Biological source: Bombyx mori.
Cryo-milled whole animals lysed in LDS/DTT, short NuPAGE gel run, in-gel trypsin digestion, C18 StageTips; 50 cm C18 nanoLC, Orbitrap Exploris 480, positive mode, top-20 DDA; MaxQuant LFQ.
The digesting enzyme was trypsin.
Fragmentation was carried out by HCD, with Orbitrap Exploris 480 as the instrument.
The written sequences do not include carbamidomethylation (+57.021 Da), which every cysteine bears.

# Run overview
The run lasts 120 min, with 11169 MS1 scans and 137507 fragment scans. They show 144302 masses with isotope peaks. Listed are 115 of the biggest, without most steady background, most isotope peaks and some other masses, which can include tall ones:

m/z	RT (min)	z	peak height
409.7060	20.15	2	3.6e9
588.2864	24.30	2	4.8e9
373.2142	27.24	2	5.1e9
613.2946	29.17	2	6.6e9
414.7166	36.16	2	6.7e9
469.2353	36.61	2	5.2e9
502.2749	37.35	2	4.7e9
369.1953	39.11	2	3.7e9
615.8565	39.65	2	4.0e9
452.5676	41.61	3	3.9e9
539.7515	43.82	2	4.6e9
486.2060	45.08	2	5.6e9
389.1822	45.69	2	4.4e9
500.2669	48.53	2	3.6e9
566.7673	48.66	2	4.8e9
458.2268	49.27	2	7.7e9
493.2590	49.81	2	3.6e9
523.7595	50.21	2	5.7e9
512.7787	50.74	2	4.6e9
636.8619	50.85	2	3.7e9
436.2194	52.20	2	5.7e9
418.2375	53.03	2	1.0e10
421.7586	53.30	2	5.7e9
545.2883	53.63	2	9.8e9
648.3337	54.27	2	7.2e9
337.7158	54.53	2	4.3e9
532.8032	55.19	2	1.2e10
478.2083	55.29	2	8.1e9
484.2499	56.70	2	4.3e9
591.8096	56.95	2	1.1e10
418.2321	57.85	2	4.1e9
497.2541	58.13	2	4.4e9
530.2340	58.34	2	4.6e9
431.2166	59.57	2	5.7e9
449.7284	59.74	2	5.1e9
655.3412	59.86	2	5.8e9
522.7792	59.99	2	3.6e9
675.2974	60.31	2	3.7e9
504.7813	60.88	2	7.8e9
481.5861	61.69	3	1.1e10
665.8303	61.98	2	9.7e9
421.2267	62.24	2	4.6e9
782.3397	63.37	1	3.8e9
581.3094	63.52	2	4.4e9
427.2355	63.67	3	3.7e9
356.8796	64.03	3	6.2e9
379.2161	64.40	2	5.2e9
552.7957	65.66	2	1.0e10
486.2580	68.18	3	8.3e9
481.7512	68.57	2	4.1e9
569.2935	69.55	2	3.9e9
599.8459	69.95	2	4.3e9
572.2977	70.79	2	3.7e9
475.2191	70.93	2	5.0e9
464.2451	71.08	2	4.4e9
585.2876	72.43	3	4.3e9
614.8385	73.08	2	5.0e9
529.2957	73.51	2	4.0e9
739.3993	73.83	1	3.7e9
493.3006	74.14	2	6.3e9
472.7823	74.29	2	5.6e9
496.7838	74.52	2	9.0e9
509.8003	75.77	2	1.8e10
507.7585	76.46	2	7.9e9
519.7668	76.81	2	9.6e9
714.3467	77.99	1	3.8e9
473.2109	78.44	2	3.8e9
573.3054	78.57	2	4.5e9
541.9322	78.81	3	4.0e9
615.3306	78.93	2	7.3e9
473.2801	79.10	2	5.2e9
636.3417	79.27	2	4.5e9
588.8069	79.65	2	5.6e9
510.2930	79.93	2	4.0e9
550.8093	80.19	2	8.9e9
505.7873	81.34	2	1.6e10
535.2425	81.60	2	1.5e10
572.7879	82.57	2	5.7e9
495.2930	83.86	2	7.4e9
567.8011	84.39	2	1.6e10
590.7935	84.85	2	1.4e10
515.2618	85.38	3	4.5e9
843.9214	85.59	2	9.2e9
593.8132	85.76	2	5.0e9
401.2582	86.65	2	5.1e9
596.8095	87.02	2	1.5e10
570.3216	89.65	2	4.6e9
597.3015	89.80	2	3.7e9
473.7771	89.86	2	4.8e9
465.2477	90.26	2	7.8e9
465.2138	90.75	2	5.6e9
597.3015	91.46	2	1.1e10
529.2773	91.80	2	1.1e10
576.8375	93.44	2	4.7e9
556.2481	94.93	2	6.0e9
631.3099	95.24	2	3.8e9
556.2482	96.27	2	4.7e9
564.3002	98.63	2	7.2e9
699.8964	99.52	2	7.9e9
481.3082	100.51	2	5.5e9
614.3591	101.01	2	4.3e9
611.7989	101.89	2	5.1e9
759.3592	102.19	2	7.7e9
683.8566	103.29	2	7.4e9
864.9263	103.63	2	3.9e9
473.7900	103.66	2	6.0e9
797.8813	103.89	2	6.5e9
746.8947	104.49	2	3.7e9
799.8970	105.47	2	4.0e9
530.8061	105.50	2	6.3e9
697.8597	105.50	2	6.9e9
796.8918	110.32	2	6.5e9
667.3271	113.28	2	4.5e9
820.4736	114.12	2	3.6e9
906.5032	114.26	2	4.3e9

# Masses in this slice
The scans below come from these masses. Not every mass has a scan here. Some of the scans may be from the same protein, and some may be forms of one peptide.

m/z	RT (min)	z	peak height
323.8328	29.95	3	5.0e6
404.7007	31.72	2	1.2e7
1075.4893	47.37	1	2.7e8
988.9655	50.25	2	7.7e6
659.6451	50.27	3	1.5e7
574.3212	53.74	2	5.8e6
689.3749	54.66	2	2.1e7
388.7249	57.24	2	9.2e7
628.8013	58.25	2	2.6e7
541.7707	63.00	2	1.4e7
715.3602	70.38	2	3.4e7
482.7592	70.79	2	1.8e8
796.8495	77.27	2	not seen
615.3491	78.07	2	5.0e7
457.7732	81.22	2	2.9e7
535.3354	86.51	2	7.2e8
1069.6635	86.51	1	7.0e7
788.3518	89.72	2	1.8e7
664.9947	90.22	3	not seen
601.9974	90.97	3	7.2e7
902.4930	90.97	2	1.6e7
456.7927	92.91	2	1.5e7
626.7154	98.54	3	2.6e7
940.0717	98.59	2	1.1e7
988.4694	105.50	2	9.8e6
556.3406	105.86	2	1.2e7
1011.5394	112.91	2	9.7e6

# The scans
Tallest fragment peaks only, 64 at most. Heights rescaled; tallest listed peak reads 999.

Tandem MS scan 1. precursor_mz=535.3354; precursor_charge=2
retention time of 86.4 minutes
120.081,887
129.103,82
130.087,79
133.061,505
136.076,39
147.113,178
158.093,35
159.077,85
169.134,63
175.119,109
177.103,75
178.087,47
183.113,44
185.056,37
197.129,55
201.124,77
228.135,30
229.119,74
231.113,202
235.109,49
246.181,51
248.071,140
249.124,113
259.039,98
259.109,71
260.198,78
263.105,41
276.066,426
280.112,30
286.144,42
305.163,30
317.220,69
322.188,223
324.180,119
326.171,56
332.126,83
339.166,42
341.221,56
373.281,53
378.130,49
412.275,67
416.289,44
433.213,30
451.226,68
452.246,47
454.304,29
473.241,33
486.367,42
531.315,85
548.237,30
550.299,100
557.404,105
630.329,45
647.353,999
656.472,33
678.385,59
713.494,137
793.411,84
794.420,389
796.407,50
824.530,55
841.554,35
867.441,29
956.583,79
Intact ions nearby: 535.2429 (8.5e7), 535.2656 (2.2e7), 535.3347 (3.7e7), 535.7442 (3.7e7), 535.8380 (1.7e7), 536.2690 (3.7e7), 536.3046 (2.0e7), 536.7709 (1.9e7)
Candidate peptides:
1. LDQGVALILK	90%
Protein: N-sulfoglucosamine sulfohydrolase (A0A8R2AMQ8)
Peak assignments:
- 129.103: y1-H2O
- 130.087: y1-NH3
- 147.113: y1
- 201.124: a2
- 229.119: b2
- 260.198: y2
- 339.166: b3-H2O
- 373.281: y3
- 486.367: y4
- 557.404: y5
- 656.472: y6
- 713.494: y7
- 824.530: y8-NH3
- 841.554: y8
- 956.583: y9
Likely also present: EFDFDVAVK [z=2] - y2 246.181, y3 317.220, y4 416.289, y5 531.315, y6 678.385, y7 793.411

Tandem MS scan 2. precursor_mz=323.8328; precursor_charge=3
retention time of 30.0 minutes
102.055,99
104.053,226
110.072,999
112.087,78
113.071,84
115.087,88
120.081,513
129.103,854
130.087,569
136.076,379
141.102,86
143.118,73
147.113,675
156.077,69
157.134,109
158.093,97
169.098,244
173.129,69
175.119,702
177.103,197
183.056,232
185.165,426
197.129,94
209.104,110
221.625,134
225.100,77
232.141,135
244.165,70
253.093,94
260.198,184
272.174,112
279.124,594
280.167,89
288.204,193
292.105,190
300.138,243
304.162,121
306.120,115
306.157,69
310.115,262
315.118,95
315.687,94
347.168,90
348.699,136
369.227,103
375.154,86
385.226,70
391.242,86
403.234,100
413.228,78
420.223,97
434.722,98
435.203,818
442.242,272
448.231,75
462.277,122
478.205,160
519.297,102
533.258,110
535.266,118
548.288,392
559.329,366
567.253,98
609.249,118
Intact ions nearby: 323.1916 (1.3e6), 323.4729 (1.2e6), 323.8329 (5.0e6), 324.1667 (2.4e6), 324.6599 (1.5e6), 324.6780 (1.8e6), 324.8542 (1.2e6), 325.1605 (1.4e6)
Candidate peptides:
1. TGDHPAMLK	99%
Protein: Pyrroline-5-carboxylate reductase (A0A8R2ALA7)
Peak assignments:
- 104.053: M immonium
- 110.072: H immonium
- 129.103: y1-H2O
- 130.087: y1-NH3
- 147.113: y1
- 260.198: y2
- 280.167: y5 2+
- 300.138: int. PAM
- 306.157: int. HPA
- 310.115: int. GDH
- 348.699: y6 2+
- 391.242: y3
- 434.722: y8 2+
- 462.277: y4
- 559.329: y5

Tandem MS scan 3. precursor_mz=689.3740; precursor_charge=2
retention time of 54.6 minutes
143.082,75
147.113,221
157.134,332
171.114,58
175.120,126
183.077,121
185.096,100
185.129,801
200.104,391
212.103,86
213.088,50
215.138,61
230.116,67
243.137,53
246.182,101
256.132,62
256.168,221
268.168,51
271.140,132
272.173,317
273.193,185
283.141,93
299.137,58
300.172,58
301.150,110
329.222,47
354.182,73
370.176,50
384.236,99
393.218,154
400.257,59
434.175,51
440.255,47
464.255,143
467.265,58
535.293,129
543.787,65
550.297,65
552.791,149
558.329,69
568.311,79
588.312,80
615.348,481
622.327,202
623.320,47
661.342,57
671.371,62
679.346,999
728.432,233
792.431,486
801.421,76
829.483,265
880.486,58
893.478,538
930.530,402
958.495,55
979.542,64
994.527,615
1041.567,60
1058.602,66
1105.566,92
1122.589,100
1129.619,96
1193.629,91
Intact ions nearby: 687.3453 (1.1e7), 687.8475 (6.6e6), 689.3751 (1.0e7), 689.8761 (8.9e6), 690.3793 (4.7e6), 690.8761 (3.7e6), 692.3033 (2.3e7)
Candidate peptides:
1. LAAQTTLGSAAM(+15.99)VK	99%
Protein: Pyrroline-5-carboxylate reductase (A0A8R2ALA7)
Peak assignments:
- 143.082: int. AA
- 147.113: y1
- 157.134: a2
- 171.114: int. LG
- 185.129: b2
- 200.104: int. AQ
- 212.103: int. QT-H2O
- 215.138: int. TL
- 230.116: int. QT
- 246.182: y2
- 256.168: b3
- 271.140: int. AAQ
- 283.141: int. AQT-H2O
- 301.150: int. AQT
- 329.222: y3-CH4SO
- 393.218: y3
- 400.257: y4-CH4SO
- 464.255: y4
- 467.265: b5-H2O
- 535.293: y5
- 552.791: y11-H2O 2+
- 558.329: y6-CH4SO
- 568.311: b6-H2O
- 588.312: y12-H2O 2+
- 615.348: y7-CH4SO
- 622.327: y6
- 661.342: y7-H2O
- 679.346: y7
- 728.432: y8-CH4SO
- 792.431: y8
- 829.483: y9-CH4SO
- 893.478: y9
- 930.530: y10-CH4SO
- 994.527: y10
- 1105.566: y11-NH3
- 1122.589: y11
- 1129.619: y12-CH4SO
- 1193.629: y12

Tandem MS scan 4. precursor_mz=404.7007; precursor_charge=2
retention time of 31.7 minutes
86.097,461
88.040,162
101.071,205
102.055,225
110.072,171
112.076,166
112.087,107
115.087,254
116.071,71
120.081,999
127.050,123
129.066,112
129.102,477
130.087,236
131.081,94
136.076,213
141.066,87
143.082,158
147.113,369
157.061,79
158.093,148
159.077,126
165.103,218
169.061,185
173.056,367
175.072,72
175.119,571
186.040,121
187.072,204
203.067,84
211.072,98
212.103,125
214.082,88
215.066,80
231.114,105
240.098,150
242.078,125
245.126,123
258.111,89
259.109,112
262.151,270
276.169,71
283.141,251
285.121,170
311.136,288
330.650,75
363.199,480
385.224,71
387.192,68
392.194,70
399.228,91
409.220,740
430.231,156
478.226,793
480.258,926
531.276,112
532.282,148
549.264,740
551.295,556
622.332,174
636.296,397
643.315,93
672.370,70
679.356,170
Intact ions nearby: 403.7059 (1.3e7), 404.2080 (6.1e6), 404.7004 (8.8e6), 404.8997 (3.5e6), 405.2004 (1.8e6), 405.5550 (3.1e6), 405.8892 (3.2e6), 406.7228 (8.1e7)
Candidate peptides:
1. EGAAAFSR	99%
Protein: Pyrroline-5-carboxylate reductase (A0A8R2ALA7)
Peak assignments:
- 101.071: int. GA-CO
- 102.055: a1
- 112.087: R-NH3 immonium
- 115.087: int. AA-CO
- 120.081: F immonium
- 129.066: int. GA
- 143.082: int. AA
- 158.093: y1-NH3
- 159.077: a2
- 169.061: b2-H2O
- 175.119: y1
- 187.072: b2
- 240.098: b3-H2O
- 245.126: y2-NH3
- 258.111: b3
- 262.151: y2
- 311.136: b4-H2O
- 392.194: y3-NH3
- 409.220: y3
- 480.258: y4
- 551.295: y5
- 622.332: y6
- 679.356: y7

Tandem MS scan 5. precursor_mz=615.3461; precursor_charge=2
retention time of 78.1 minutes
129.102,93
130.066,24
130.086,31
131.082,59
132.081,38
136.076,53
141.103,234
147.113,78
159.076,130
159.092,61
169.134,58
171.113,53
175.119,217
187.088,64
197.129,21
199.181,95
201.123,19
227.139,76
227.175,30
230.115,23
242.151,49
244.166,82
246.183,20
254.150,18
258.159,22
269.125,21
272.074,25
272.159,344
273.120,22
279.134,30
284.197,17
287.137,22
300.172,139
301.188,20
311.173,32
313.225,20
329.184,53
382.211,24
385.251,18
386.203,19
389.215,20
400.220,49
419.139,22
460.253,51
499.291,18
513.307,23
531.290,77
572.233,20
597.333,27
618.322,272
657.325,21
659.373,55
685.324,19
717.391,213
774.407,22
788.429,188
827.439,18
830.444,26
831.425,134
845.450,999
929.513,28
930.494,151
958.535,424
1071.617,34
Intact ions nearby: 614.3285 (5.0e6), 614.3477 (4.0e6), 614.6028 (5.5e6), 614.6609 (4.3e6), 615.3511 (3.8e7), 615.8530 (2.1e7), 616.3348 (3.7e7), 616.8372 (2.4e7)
Candidate peptides:
1. SAIIGAVSAAVDR	99%
Protein: Pyrroline-5-carboxylate reductase (A0A8R2ALA7)
Peak assignments:
- 131.082: a2
- 159.076: b2
- 171.113: int. IG
- 175.119: y1
- 199.181: int. II-CO
- 227.175: int. II
- 230.115: int. SAA
- 242.151: int. IGA
- 244.166: a3
- 254.150: b3-H2O
- 272.159: b3
- 273.120: y2-NH3
- 284.197: int. IIG
- 329.184: int. AVSA
- 386.203: y8-NH3 2+
- 389.215: y3
- 460.253: y4
- 513.307: b6
- 531.290: y5
- 618.322: y6
- 717.391: y7
- 788.429: y8
- 827.439: y9-H2O
- 845.450: y9
- 958.535: y10
- 1071.617: y11

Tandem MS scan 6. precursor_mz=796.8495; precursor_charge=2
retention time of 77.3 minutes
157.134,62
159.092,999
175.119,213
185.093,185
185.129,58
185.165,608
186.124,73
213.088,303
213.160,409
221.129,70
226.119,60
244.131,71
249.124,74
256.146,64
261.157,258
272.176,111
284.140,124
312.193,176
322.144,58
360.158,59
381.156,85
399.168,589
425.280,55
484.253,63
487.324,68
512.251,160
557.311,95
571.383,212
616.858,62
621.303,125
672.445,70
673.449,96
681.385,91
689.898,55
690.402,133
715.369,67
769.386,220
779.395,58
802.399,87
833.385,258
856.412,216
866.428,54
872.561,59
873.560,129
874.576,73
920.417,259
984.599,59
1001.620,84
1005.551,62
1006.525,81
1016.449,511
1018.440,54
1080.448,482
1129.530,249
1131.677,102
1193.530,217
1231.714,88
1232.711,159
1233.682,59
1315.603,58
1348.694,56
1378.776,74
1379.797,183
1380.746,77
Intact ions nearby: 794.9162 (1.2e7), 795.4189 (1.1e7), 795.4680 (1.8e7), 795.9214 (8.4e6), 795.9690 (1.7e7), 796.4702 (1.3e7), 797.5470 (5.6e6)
Candidate peptides:
1. DPWLCSPDAVM(+15.99)ER with an M+1 precursor	99%
Protein: N-sulfoglucosamine sulfohydrolase (A0A8R2AMQ8)
Peak assignments:
- 159.092: W immonium
- 175.119: y1
- 185.093: a2
- 213.088: b2
- 360.158: y6-NH3 2+
- 381.156: b3-H2O
- 399.168: b3
- 512.251: b4
- 621.303: y5
- 769.386: y7-CH4SO
- 833.385: y7
- 920.417: y8
- 1016.449: y9-CH4SO
- 1080.448: y9
- 1129.530: y10-CH4SO
- 1193.530: y10

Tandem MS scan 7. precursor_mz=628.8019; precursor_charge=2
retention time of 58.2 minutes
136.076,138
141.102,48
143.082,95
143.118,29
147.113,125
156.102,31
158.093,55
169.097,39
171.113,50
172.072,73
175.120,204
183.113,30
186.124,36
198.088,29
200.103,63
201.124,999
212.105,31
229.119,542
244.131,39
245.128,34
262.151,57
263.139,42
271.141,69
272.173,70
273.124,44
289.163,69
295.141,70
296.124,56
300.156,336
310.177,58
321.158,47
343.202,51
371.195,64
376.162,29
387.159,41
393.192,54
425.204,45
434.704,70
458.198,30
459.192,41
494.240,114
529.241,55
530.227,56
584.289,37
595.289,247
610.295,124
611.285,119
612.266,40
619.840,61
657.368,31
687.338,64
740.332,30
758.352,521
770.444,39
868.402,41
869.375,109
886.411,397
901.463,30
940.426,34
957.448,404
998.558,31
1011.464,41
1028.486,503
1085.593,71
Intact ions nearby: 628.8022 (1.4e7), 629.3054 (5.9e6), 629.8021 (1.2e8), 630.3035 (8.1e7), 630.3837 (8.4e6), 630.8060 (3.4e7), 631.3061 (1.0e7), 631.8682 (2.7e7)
Candidate peptides:
1. DIAAQYTTMSR	99%
Protein: N-sulfoglucosamine sulfohydrolase (A0A8R2AMQ8)
Peak assignments:
- 136.076: Y immonium
- 143.082: int. AA
- 158.093: y1-NH3
- 175.120: y1
- 200.103: int. AQ
- 201.124: a2
- 229.119: b2
- 245.128: y2-NH3
- 262.151: y2
- 271.141: int. AAQ
- 300.156: b3
- 371.195: b4
- 376.162: y3-NH3
- 393.192: y3
- 434.704: y7-H2O 2+
- 494.240: y4
- 595.289: y5
- 758.352: y6
- 868.402: y7-H2O
- 886.411: y7
- 940.426: y8-NH3
- 957.448: y8
- 1011.464: y9-NH3
- 1028.486: y9

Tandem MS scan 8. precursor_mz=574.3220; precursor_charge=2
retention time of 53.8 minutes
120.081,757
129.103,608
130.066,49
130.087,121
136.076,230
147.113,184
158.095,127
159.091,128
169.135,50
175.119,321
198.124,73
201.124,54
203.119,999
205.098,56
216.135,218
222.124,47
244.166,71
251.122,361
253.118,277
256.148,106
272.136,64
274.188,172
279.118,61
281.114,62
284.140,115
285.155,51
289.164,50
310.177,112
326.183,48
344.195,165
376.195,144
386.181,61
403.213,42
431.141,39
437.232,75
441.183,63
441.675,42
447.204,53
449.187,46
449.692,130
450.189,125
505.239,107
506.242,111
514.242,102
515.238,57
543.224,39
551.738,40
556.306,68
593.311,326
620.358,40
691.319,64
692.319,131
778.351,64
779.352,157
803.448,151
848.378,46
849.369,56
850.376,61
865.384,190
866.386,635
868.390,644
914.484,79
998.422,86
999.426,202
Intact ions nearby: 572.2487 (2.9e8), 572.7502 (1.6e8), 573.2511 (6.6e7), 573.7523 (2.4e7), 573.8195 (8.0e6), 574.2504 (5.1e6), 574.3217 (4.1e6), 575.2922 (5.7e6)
Candidate peptides:
1. SKQPLPWYK with an M+1 precursor	99%
Protein: N-sulfoglucosamine sulfohydrolase (A0A8R2AMQ8)
Peak assignments:
- 129.103: y1-H2O
- 130.087: y1-NH3
- 136.076: Y immonium
- 147.113: y1
- 159.091: W immonium
- 198.124: b2-H2O
- 216.135: b2
- 310.177: y2
- 326.183: b3-H2O
- 344.195: b3
- 593.311: y4
- 803.448: y6
- 914.484: y7-NH3

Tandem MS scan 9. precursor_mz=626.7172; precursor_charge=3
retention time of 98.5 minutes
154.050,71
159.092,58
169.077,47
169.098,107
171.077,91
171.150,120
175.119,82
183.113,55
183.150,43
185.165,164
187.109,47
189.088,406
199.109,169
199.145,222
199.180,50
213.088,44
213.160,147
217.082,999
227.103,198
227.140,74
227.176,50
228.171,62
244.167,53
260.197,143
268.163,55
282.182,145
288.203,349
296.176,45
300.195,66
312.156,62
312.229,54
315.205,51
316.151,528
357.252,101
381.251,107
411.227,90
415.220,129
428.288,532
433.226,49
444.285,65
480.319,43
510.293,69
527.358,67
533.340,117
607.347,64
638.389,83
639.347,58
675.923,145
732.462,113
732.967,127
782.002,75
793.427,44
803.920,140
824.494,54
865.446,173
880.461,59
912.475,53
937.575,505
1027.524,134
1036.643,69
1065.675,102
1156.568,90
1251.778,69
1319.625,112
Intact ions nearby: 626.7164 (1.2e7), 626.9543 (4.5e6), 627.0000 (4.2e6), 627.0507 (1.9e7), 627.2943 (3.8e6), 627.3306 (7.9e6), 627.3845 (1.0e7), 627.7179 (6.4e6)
Candidate peptides:
1. SEVVIVSVKPDVVVPALK	99%
Protein: Pyrroline-5-carboxylate reductase (A0A8R2ALA7)
Peak assignments:
- 169.098: int. PA
- 171.150: int. VV-CO
- 185.165: int. VI-CO
- 187.109: int. VS
- 189.088: a2
- 199.145: int. VV
- 213.088: int. PD
- 213.160: int. VI
- 217.082: b2
- 228.171: int. VK
- 260.197: y2
- 282.182: int. PAL
- 300.195: int. IVS
- 312.156: int. PDV
- 312.229: int. VVI
- 315.205: int. SVK
- 316.151: b3
- 381.251: int. VPAL
- 411.227: int. PDVV
- 415.220: b4
- 428.288: y4
- 510.293: b5-H2O
- 527.358: y5
- 533.340: y10 2+
- 607.347: int. PDVVVP
- 675.923: y13 2+
- 732.462: y14 2+
- 732.967: y14 2+ isotope
- 782.002: y15 2+
- 937.575: y9
- 1065.675: y10
- 1251.778: y12

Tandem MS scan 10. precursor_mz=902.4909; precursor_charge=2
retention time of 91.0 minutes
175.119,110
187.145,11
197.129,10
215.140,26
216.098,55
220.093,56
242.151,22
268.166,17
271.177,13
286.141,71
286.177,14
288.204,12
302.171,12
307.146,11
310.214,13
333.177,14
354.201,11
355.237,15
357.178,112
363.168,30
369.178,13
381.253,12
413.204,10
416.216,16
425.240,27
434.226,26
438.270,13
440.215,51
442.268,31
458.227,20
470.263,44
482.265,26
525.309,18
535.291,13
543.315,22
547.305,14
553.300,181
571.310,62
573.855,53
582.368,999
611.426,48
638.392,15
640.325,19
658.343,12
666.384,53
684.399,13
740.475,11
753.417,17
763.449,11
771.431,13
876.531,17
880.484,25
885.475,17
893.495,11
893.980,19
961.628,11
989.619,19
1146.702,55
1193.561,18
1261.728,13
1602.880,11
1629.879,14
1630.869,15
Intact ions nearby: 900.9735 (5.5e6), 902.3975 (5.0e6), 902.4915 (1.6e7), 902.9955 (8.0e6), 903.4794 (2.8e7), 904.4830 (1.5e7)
Candidate peptides:
1. TNFYDPGLREPLIIR	99%
Protein: N-sulfoglucosamine sulfohydrolase (A0A8R2AMQ8)
Peak assignments:
- 175.119: y1
- 216.098: b2
- 268.166: int. PGL
- 271.177: y2-NH3
- 288.204: y2
- 363.168: b3
- 573.855: y10-NH3 2+
- 582.368: y10 2+
- 611.426: y5
- 740.475: y6
- 893.495: precursor-H2O 2+
- 893.980: precursor-NH3 2+
- 1146.702: y10-NH3
- 1193.561: b10
- 1261.728: y11-NH3
- 1629.879: b14
- 1630.869: b14 isotope

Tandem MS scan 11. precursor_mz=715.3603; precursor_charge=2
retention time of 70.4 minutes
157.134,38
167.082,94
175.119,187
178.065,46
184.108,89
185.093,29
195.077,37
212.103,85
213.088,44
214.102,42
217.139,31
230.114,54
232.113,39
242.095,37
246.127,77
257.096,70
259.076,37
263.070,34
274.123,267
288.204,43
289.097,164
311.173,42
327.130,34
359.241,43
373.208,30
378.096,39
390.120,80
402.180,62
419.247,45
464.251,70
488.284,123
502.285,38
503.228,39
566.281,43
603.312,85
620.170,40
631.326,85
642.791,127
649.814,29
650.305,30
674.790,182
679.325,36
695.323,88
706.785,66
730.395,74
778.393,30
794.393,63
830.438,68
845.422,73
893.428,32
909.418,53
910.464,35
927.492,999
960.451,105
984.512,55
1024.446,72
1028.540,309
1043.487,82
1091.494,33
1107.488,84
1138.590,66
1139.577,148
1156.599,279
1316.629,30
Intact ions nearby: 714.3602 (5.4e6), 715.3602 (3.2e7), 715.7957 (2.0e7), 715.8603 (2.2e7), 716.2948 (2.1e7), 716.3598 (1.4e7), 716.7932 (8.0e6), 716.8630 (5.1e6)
Candidate peptides:
1. ICQTPNIDELAR	99%
Protein: N-sulfoglucosamine sulfohydrolase (A0A8R2AMQ8)
Peak assignments:
- 175.119: y1
- 184.108: int. PN-CO
- 212.103: int. PN
- 230.114: int. QT
- 246.127: a2
- 274.123: b2
- 289.097: int. CQ
- 359.241: y3
- 402.180: b3
- 464.251: y8 2+
- 488.284: y4
- 503.228: b4
- 603.312: y5
- 649.814: y11-H2O 2+
- 650.305: y11-NH3 2+
- 830.438: y7
- 910.464: y8-NH3
- 927.492: y8
- 1028.540: y9
- 1138.590: y10-H2O
- 1139.577: y10-NH3
- 1156.599: y10
- 1316.629: y11
Likely also present: QMM(+15.99)DDVEM(+15.99)MIR [z=2] - y2 288.204, y3 419.247, y4 566.281, y5 695.323, y6 794.393, y7 909.418, y8 1024.446

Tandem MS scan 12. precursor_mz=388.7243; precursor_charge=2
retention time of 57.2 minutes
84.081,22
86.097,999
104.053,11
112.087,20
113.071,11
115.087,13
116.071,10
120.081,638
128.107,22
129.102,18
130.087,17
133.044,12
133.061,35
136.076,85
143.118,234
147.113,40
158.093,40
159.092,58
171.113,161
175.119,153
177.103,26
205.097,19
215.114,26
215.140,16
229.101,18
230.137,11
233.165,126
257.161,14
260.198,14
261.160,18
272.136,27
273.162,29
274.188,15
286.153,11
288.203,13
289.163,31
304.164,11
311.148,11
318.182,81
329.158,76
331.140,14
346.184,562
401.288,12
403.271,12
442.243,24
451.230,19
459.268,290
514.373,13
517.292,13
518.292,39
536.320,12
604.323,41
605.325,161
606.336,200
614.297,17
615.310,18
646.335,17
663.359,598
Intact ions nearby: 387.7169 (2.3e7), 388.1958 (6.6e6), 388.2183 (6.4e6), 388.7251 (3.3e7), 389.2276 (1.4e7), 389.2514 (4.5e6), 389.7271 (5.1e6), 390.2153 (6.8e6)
Candidate peptides:
1. IGFIGGGR	99%
Protein: Pyrroline-5-carboxylate reductase (A0A8R2ALA7)
Peak assignments:
- 86.097: L/I immonium
- 112.087: R-NH3 immonium
- 120.081: F immonium
- 143.118: a2
- 158.093: y1-NH3
- 171.113: b2
- 175.119: y1
- 177.103: int. GF-CO
- 205.097: int. GF
- 215.114: y2-NH3
- 230.137: y5 2+
- 233.165: int. FI-CO
- 261.160: int. FI
- 272.136: y3-NH3
- 289.163: y3
- 318.182: b3
- 329.158: y4-NH3
- 346.184: y4
- 442.243: y5-NH3
- 459.268: y5
- 606.336: y6
- 646.335: y7-NH3
- 663.359: y7

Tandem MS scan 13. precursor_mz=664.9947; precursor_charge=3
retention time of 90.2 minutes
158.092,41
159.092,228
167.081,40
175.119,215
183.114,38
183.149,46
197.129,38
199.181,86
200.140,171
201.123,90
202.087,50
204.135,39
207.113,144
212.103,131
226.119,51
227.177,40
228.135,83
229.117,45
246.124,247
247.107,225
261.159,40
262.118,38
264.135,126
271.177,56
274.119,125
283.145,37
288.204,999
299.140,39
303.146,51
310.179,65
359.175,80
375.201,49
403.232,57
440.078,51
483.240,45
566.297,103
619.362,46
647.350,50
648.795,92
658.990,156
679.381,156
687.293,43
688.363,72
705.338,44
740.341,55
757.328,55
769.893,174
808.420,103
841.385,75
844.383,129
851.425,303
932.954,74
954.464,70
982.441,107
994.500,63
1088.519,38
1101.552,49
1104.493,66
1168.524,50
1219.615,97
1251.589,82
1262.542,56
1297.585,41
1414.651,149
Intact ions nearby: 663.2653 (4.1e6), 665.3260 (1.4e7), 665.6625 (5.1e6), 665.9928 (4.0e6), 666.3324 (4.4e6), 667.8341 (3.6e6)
Candidate peptides:
1. QYYYRPQWELYDLR	99%
Protein: N-sulfoglucosamine sulfohydrolase (A0A8R2AMQ8)
Peak assignments:
- 158.092: y1-NH3
- 159.092: W immonium
- 175.119: y1
- 201.123: int. DL-CO
- 226.119: int. PQ
- 229.117: int. DL
- 264.135: a2
- 271.177: y2-NH3
- 274.119: b2-H2O
- 288.204: y2
- 403.232: y3
- 483.240: int. YYR
- 566.297: y4
- 648.795: b9-H2O 2+
- 658.990: precursor-H2O 3+
- 679.381: y5
- 688.363: y10 2+
- 705.338: b10-H2O 2+
- 757.328: b5-NH3
- 769.893: y11 2+
- 808.420: y6
- 844.383: b12-H2O 2+
- 851.425: y12 2+
- 932.954: y13 2+
- 982.441: b7-NH3
- 994.500: y7
- 1168.524: b8-NH3
- 1219.615: y9

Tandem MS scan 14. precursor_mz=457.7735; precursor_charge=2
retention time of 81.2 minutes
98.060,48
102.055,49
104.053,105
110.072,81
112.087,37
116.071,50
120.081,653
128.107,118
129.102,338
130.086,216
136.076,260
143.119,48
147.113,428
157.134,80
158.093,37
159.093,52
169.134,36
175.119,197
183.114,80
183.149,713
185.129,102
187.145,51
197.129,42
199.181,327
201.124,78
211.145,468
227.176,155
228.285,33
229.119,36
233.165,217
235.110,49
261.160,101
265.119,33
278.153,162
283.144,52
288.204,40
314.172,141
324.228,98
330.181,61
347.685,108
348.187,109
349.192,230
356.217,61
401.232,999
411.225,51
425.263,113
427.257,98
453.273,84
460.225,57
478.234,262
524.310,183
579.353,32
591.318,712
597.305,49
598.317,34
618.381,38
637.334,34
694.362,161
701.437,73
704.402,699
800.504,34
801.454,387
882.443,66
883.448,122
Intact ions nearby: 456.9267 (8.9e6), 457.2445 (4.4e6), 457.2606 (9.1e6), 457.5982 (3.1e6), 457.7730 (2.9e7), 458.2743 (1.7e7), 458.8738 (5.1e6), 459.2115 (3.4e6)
Candidate peptides:
1. LPLIEAMK	99%
Protein: Pyrroline-5-carboxylate reductase (A0A8R2ALA7)
Peak assignments:
- 102.055: E immonium
- 104.053: M immonium
- 129.102: y1-H2O
- 130.086: y1-NH3
- 147.113: y1
- 183.149: a2
- 199.181: int. LI-CO
- 211.145: b2
- 227.176: int. LI
- 278.153: y2
- 314.172: int. IEA
- 324.228: b3
- 349.192: y3
- 356.217: int. LIE
- 401.232: y7 2+
- 427.257: int. LIEA
- 453.273: int. PLIE
- 460.225: y4-H2O
- 478.234: y4
- 524.310: int. PLIEA
- 591.318: y5
- 704.402: y6
- 801.454: y7

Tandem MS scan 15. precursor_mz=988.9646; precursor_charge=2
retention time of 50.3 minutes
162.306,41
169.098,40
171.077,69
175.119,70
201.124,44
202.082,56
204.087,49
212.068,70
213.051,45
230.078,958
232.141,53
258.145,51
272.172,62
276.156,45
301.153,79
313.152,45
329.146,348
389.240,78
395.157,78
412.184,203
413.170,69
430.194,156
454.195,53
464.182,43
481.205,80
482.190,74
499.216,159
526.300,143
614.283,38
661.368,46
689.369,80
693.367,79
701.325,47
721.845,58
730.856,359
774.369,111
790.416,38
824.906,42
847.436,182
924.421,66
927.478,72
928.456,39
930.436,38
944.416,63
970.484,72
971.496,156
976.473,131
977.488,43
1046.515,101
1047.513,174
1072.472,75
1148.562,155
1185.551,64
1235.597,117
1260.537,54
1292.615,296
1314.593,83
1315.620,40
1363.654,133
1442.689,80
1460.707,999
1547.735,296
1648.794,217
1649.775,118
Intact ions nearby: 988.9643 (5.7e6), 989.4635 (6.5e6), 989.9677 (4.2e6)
Candidate peptides:
1. DNVTSPAGSTAEGTYHLEK	99%
Protein: Pyrroline-5-carboxylate reductase (A0A8R2ALA7)
Peak assignments:
- 169.098: int. PA
- 201.124: int. VT
- 202.082: a2
- 212.068: b2-H2O
- 213.051: b2-NH3
- 230.078: b2
- 258.145: y2-H2O
- 276.156: y2
- 301.153: a3
- 313.152: int. SPAG
- 329.146: b3
- 389.240: y3
- 412.184: b4-H2O
- 413.170: b4-NH3
- 430.194: b4
- 499.216: b5-H2O
- 526.300: y4
- 614.283: b6
- 689.369: y5
- 721.845: y14-H2O 2+
- 730.856: y14 2+
- 774.369: y15 2+
- 790.416: y6
- 824.906: y16 2+
- 847.436: y7
- 976.473: y8
- 1047.513: y9
- 1148.562: y10
- 1235.597: y11
- 1292.615: y12
- 1363.654: y13
- 1442.689: y14-H2O
- 1460.707: y14
- 1547.735: y15
- 1648.794: y16

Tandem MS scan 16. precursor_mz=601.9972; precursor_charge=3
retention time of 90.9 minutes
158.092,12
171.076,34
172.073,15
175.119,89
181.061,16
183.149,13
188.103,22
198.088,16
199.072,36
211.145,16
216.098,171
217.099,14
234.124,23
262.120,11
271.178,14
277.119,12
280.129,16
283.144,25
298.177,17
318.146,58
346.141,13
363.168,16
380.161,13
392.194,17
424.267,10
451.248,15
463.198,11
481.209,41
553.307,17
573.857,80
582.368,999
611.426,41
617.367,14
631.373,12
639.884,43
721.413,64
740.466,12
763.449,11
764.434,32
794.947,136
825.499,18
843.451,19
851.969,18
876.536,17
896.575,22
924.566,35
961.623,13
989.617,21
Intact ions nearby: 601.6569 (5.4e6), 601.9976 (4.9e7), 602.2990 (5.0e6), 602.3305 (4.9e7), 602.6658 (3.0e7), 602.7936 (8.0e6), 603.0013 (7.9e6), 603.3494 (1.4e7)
Same neutral mass as scan 10, at another charge and at about the same time. The peaks in common include scan 10's b2, b3, y1, y5, y6 and y10 2+.
Candidate peptides:
1. TNFYDPGLREPLIIR	99%
Protein: N-sulfoglucosamine sulfohydrolase (A0A8R2AMQ8)
Peak assignments:
- 158.092: y1-NH3
- 175.119: y1
- 183.149: int. PL-CO
- 188.103: a2
- 198.088: b2-H2O
- 199.072: b2-NH3
- 211.145: int. PL
- 216.098: b2
- 217.099: b2 isotope
- 234.124: int. NF-CO
- 262.120: int. NF
- 271.178: y2-NH3
- 346.141: b3-NH3
- 363.168: b3
- 424.267: int. PGLR
- 553.307: int. PGLRE
- 573.857: y10-NH3 2+
- 582.368: y10 2+
- 611.426: y5
- 631.373: y11-NH3 2+
- 639.884: y11 2+
- 721.413: y12 2+
- 740.466: y6
- 794.947: y13 2+
- 843.451: y14-NH3 2+
- 851.969: y14 2+
- 896.575: y7

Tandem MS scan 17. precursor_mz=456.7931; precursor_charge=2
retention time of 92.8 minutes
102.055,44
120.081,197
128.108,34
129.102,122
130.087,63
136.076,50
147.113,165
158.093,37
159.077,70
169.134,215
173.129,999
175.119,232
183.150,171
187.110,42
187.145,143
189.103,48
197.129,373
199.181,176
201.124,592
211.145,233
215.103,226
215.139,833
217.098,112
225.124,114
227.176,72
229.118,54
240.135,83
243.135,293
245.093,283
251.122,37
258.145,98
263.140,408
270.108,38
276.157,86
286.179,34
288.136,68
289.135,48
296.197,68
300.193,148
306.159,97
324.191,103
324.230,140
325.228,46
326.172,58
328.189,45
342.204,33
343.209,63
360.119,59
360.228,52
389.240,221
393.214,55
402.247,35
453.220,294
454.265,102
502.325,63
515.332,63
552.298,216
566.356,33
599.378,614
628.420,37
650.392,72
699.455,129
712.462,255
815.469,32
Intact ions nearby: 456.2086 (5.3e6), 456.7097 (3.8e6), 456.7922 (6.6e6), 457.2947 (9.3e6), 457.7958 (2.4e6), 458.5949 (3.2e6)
Candidate peptides:
1. SLLPILEK	99%
Protein: N-sulfoglucosamine sulfohydrolase (A0A8R2AMQ8)
Peak assignments:
- 102.055: E immonium
- 129.102: y1-H2O
- 130.087: y1-NH3
- 147.113: y1
- 173.129: a2
- 201.124: b2
- 258.145: y2-H2O
- 276.157: y2
- 296.197: b3-H2O
- 300.193: y5 2+
- 324.230: int. LLP
- 389.240: y3
- 502.325: y4
- 599.378: y5
- 712.462: y6
Likely also present: TLAILGLGR [z=2] - y1 175.119, b2 215.139, b3 286.179, y4 402.247, y5 515.332, y6 628.420, y7 699.455

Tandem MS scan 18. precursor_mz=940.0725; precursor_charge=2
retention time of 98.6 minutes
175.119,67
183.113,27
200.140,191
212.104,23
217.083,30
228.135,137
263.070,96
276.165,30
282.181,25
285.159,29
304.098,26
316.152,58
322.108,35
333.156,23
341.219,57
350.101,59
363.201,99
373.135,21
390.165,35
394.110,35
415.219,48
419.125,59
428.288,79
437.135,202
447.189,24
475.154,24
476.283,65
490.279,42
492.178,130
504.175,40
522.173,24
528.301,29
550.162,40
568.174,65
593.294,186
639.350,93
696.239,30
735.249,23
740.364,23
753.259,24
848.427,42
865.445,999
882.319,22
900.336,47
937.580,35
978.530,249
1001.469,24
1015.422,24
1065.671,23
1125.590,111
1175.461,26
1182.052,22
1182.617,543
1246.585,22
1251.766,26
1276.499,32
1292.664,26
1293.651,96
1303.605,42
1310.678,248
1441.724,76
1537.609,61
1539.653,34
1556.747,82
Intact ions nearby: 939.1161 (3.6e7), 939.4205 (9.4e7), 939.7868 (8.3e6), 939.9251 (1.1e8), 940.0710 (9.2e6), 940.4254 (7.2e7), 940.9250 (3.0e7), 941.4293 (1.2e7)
Candidate peptides:
1. SEVVIVSVKPDVVVPALK with an M+1 precursor	55%
2. none of these	45%
Protein: Pyrroline-5-carboxylate reductase (A0A8R2ALA7), if the peptide is right
Peak assignments:
- 217.083: b2
- 316.152: b3
- 415.219: b4
- 428.288: y4
- 528.301: b5
- 937.580: y9
- 1065.671: y10
- 1251.766: y12

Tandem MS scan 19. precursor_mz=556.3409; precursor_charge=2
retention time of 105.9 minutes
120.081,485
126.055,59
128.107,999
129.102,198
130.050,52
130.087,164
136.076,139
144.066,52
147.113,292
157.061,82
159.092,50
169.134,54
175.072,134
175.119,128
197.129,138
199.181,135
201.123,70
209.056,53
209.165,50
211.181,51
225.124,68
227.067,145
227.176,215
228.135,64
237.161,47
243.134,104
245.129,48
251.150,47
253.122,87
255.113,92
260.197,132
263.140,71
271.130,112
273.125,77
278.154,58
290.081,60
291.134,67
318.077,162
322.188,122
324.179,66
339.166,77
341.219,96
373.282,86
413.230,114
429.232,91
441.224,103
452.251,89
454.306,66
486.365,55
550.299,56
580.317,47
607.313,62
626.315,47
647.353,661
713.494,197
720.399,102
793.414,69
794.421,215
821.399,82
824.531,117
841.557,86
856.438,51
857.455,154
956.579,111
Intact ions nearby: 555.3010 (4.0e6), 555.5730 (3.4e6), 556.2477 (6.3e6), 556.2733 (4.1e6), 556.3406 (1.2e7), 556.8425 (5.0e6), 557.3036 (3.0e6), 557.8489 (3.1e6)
Relative to scan 1, the neutral mass is about 42.01 Da heavier. The peaks in common include that scan's y1, y2, y3, y4, y7, y8 and y9. Shifted by that mass: that scan's b2 to 271.130.
Candidate peptides:
1. (+42.01)-LDQGVALILK	85%
2. none of these	15%
Protein: N-sulfoglucosamine sulfohydrolase (A0A8R2AMQ8)
Peak assignments:
- 128.107: a1
- 129.102: y1-H2O
- 130.087: y1-NH3
- 147.113: y1
- 228.135: int. GVA
- 243.134: a2
- 253.122: b2-H2O
- 260.197: y2
- 271.130: b2
- 341.219: int. GVAL
- 373.282: y3
- 486.365: y4
- 626.315: b6
- 713.494: y7
- 824.531: y8-NH3
- 841.557: y8
- 956.579: y9

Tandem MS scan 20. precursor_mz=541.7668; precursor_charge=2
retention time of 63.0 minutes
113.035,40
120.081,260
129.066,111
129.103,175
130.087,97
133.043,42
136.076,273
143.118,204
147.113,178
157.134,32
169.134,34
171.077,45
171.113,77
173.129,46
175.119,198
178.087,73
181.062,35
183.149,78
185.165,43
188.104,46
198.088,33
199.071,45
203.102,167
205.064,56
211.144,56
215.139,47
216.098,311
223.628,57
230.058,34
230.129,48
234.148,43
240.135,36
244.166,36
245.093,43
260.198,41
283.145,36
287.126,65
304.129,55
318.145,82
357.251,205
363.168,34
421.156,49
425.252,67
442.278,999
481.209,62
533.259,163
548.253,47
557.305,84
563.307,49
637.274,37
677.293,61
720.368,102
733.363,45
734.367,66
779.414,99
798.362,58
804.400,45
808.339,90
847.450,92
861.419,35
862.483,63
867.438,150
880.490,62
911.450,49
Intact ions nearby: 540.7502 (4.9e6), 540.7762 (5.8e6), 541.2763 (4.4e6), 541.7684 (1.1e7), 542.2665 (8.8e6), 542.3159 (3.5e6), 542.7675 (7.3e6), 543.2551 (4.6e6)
Compared with scan 10, this peptide measures about 721.45 Da lighter. The peaks in common include scan 10's b2, b3 and y1.
Candidate peptides:
1. TNFYDPGLR	99%
Protein: N-sulfoglucosamine sulfohydrolase (A0A8R2AMQ8)
Peak assignments:
- 120.081: F immonium
- 136.076: Y immonium
- 143.118: int. GL-CO
- 171.113: int. GL
- 175.119: y1
- 188.104: a2
- 198.088: b2-H2O
- 199.071: b2-NH3
- 216.098: b2
- 363.168: b3
- 425.252: y4-NH3
- 442.278: y4
- 533.259: precursor-NH3 2+
- 557.305: y5
- 720.368: y6
- 867.438: y7

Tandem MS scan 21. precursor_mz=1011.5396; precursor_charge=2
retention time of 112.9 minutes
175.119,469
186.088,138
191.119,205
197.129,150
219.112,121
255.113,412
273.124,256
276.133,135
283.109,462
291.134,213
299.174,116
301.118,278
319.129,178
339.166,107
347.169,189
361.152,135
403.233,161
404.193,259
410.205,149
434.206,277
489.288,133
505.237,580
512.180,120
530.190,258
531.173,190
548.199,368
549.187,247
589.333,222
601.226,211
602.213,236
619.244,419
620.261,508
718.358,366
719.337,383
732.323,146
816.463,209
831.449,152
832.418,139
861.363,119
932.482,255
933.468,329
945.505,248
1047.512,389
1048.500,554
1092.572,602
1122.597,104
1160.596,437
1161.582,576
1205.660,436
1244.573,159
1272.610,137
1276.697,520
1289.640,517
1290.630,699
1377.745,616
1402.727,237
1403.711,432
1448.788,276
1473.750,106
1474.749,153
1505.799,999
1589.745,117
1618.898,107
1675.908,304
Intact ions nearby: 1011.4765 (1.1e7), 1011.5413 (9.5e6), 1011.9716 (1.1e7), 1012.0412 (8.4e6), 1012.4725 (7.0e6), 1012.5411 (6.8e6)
Candidate peptides:
1. AFQGLGATALFENISVVER	99%
Protein: Pyrroline-5-carboxylate reductase (A0A8R2ALA7)
Peak assignments:
- 175.119: y1
- 191.119: a2
- 219.112: b2
- 299.174: int. QGL
- 347.169: b3
- 403.233: y3
- 404.193: b4
- 589.333: y5
- 816.463: y7
- 945.505: y8
- 1092.572: y9
- 1205.660: y10
- 1276.697: y11
- 1377.745: y12
- 1448.788: y13
- 1505.799: y14
- 1618.898: y15
- 1675.908: y16

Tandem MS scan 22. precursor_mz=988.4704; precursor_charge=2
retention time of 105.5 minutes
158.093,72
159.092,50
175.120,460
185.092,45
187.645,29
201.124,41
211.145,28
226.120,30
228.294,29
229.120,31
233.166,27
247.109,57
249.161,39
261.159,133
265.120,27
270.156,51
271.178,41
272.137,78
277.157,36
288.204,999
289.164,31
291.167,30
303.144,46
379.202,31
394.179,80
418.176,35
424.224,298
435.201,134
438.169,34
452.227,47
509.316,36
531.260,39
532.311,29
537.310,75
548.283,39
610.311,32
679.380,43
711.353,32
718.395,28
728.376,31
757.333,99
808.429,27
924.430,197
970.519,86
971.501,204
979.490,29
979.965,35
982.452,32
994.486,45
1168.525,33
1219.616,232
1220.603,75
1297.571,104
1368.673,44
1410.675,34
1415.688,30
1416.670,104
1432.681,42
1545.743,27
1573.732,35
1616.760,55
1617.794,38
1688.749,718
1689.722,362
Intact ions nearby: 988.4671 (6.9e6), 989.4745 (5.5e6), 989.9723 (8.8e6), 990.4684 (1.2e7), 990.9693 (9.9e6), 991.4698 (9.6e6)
Against scan 13, the neutral mass is about 17.04 Da lighter. Recurring here: scan 13's y1, y2, y5, y6 and y9.
Candidate peptides:
1. (-17.03)-QYYYRPQWELYDLR	99%
Protein: N-sulfoglucosamine sulfohydrolase (A0A8R2AMQ8)
Peak assignments:
- 158.093: y1-NH3
- 159.092: W immonium
- 175.120: y1
- 201.124: int. DL-CO
- 226.120: int. PQ
- 229.120: int. DL
- 247.109: a2
- 249.161: int. LY-CO
- 271.178: y2-NH3
- 277.157: int. LY
- 288.204: y2
- 438.169: b3
- 548.283: y4-H2O
- 610.311: y9 2+
- 679.380: y5
- 757.333: b5
- 808.429: y6
- 979.965: precursor-NH3 2+
- 982.452: b7
- 1168.525: b8
- 1219.616: y9
- 1297.571: b9
- 1573.732: b11
- 1688.749: b12

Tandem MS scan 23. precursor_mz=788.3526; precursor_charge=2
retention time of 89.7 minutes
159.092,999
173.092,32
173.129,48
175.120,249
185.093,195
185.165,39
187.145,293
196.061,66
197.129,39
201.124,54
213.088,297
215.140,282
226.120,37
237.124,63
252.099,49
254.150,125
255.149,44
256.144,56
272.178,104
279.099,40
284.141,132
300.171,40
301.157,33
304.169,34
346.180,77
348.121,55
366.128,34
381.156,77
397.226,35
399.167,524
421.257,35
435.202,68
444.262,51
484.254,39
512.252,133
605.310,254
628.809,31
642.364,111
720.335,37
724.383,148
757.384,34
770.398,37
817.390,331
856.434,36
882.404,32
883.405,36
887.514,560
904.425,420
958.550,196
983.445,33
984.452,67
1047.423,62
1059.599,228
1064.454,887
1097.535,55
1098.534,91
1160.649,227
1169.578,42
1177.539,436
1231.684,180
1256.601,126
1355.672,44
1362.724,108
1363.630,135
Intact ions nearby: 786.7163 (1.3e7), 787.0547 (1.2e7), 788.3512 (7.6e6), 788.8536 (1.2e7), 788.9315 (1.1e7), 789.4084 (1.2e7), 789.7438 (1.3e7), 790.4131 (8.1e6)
Candidate peptides:
1. DPWLCSPDAVMER	99%
Protein: N-sulfoglucosamine sulfohydrolase (A0A8R2AMQ8)
Peak assignments:
- 159.092: W immonium
- 175.120: y1
- 185.093: a2
- 213.088: b2
- 256.144: int. PW-CO
- 272.178: int. WL-CO
- 284.141: int. PW
- 300.171: int. WL
- 381.156: b3-H2O
- 397.226: int. PWL
- 399.167: b3
- 435.202: y3
- 484.254: a4
- 512.252: b4
- 605.310: y5
- 720.335: y6
- 817.390: y7
- 904.425: y8
- 1047.423: y9-NH3
- 1064.454: y9
- 1177.539: y10
- 1363.630: y11

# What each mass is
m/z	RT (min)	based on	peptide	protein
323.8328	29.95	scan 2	TGDHPAMLK	Pyrroline-5-carboxylate reductase (A0A8R2ALA7)
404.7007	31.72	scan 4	EGAAAFSR	Pyrroline-5-carboxylate reductase (A0A8R2ALA7)
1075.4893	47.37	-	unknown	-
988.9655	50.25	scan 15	DNVTSPAGSTAEGTYHLEK	Pyrroline-5-carboxylate reductase (A0A8R2ALA7)
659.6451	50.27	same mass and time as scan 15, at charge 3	DNVTSPAGSTAEGTYHLEK	Pyrroline-5-carboxylate reductase (A0A8R2ALA7)
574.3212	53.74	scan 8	SKQPLPWYK with an M+1 precursor	N-sulfoglucosamine sulfohydrolase (A0A8R2AMQ8)
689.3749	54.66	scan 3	LAAQTTLGSAAM(+15.99)VK	Pyrroline-5-carboxylate reductase (A0A8R2ALA7)
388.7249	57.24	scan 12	IGFIGGGR	Pyrroline-5-carboxylate reductase (A0A8R2ALA7)
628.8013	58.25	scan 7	DIAAQYTTMSR	N-sulfoglucosamine sulfohydrolase (A0A8R2AMQ8)
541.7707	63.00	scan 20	TNFYDPGLR	N-sulfoglucosamine sulfohydrolase (A0A8R2AMQ8)
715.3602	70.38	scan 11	ICQTPNIDELAR	N-sulfoglucosamine sulfohydrolase (A0A8R2AMQ8)
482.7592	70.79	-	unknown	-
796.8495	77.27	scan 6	DPWLCSPDAVM(+15.99)ER with an M+1 precursor	N-sulfoglucosamine sulfohydrolase (A0A8R2AMQ8)
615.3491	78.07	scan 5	SAIIGAVSAAVDR	Pyrroline-5-carboxylate reductase (A0A8R2ALA7)
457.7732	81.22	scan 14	LPLIEAMK	Pyrroline-5-carboxylate reductase (A0A8R2ALA7)
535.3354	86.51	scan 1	LDQGVALILK	N-sulfoglucosamine sulfohydrolase (A0A8R2AMQ8)
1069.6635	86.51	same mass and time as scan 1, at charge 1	LDQGVALILK	N-sulfoglucosamine sulfohydrolase (A0A8R2AMQ8)
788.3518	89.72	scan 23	DPWLCSPDAVMER	N-sulfoglucosamine sulfohydrolase (A0A8R2AMQ8)
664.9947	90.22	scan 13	QYYYRPQWELYDLR	N-sulfoglucosamine sulfohydrolase (A0A8R2AMQ8)
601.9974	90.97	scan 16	TNFYDPGLREPLIIR	N-sulfoglucosamine sulfohydrolase (A0A8R2AMQ8)
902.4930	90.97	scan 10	TNFYDPGLREPLIIR	N-sulfoglucosamine sulfohydrolase (A0A8R2AMQ8)
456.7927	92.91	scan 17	SLLPILEK	N-sulfoglucosamine sulfohydrolase (A0A8R2AMQ8)
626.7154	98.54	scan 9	SEVVIVSVKPDVVVPALK	Pyrroline-5-carboxylate reductase (A0A8R2ALA7)
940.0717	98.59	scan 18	SEVVIVSVKPDVVVPALK with an M+1 precursor (uncertain)	Pyrroline-5-carboxylate reductase (A0A8R2ALA7), if the peptide is right
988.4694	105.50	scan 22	(-17.03)-QYYYRPQWELYDLR	N-sulfoglucosamine sulfohydrolase (A0A8R2AMQ8)
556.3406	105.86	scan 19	(+42.01)-LDQGVALILK	N-sulfoglucosamine sulfohydrolase (A0A8R2AMQ8)
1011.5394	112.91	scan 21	AFQGLGATALFENISVVER	Pyrroline-5-carboxylate reductase (A0A8R2ALA7)

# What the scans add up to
- Scans 1, 6, 7, 8, 10, 11, 13, 16, 17, 19, 20, 22 and 23: 9 peptides of N-sulfoglucosamine sulfohydrolase (A0A8R2AMQ8). These scans cover residues 47-58, 240-260, 288-302, 349-356, 422-430, 434-447 and 482-494 of its 514 residues.
- Scans 2, 3, 4, 5, 9, 12, 14, 15 and 21: 9 peptides of Pyrroline-5-carboxylate reductase (A0A8R2ALA7). These scans cover residues 4-19, 53-89, 137-144, 212-253 and 258-270 of its 280 residues. Scan 18 may belong here too.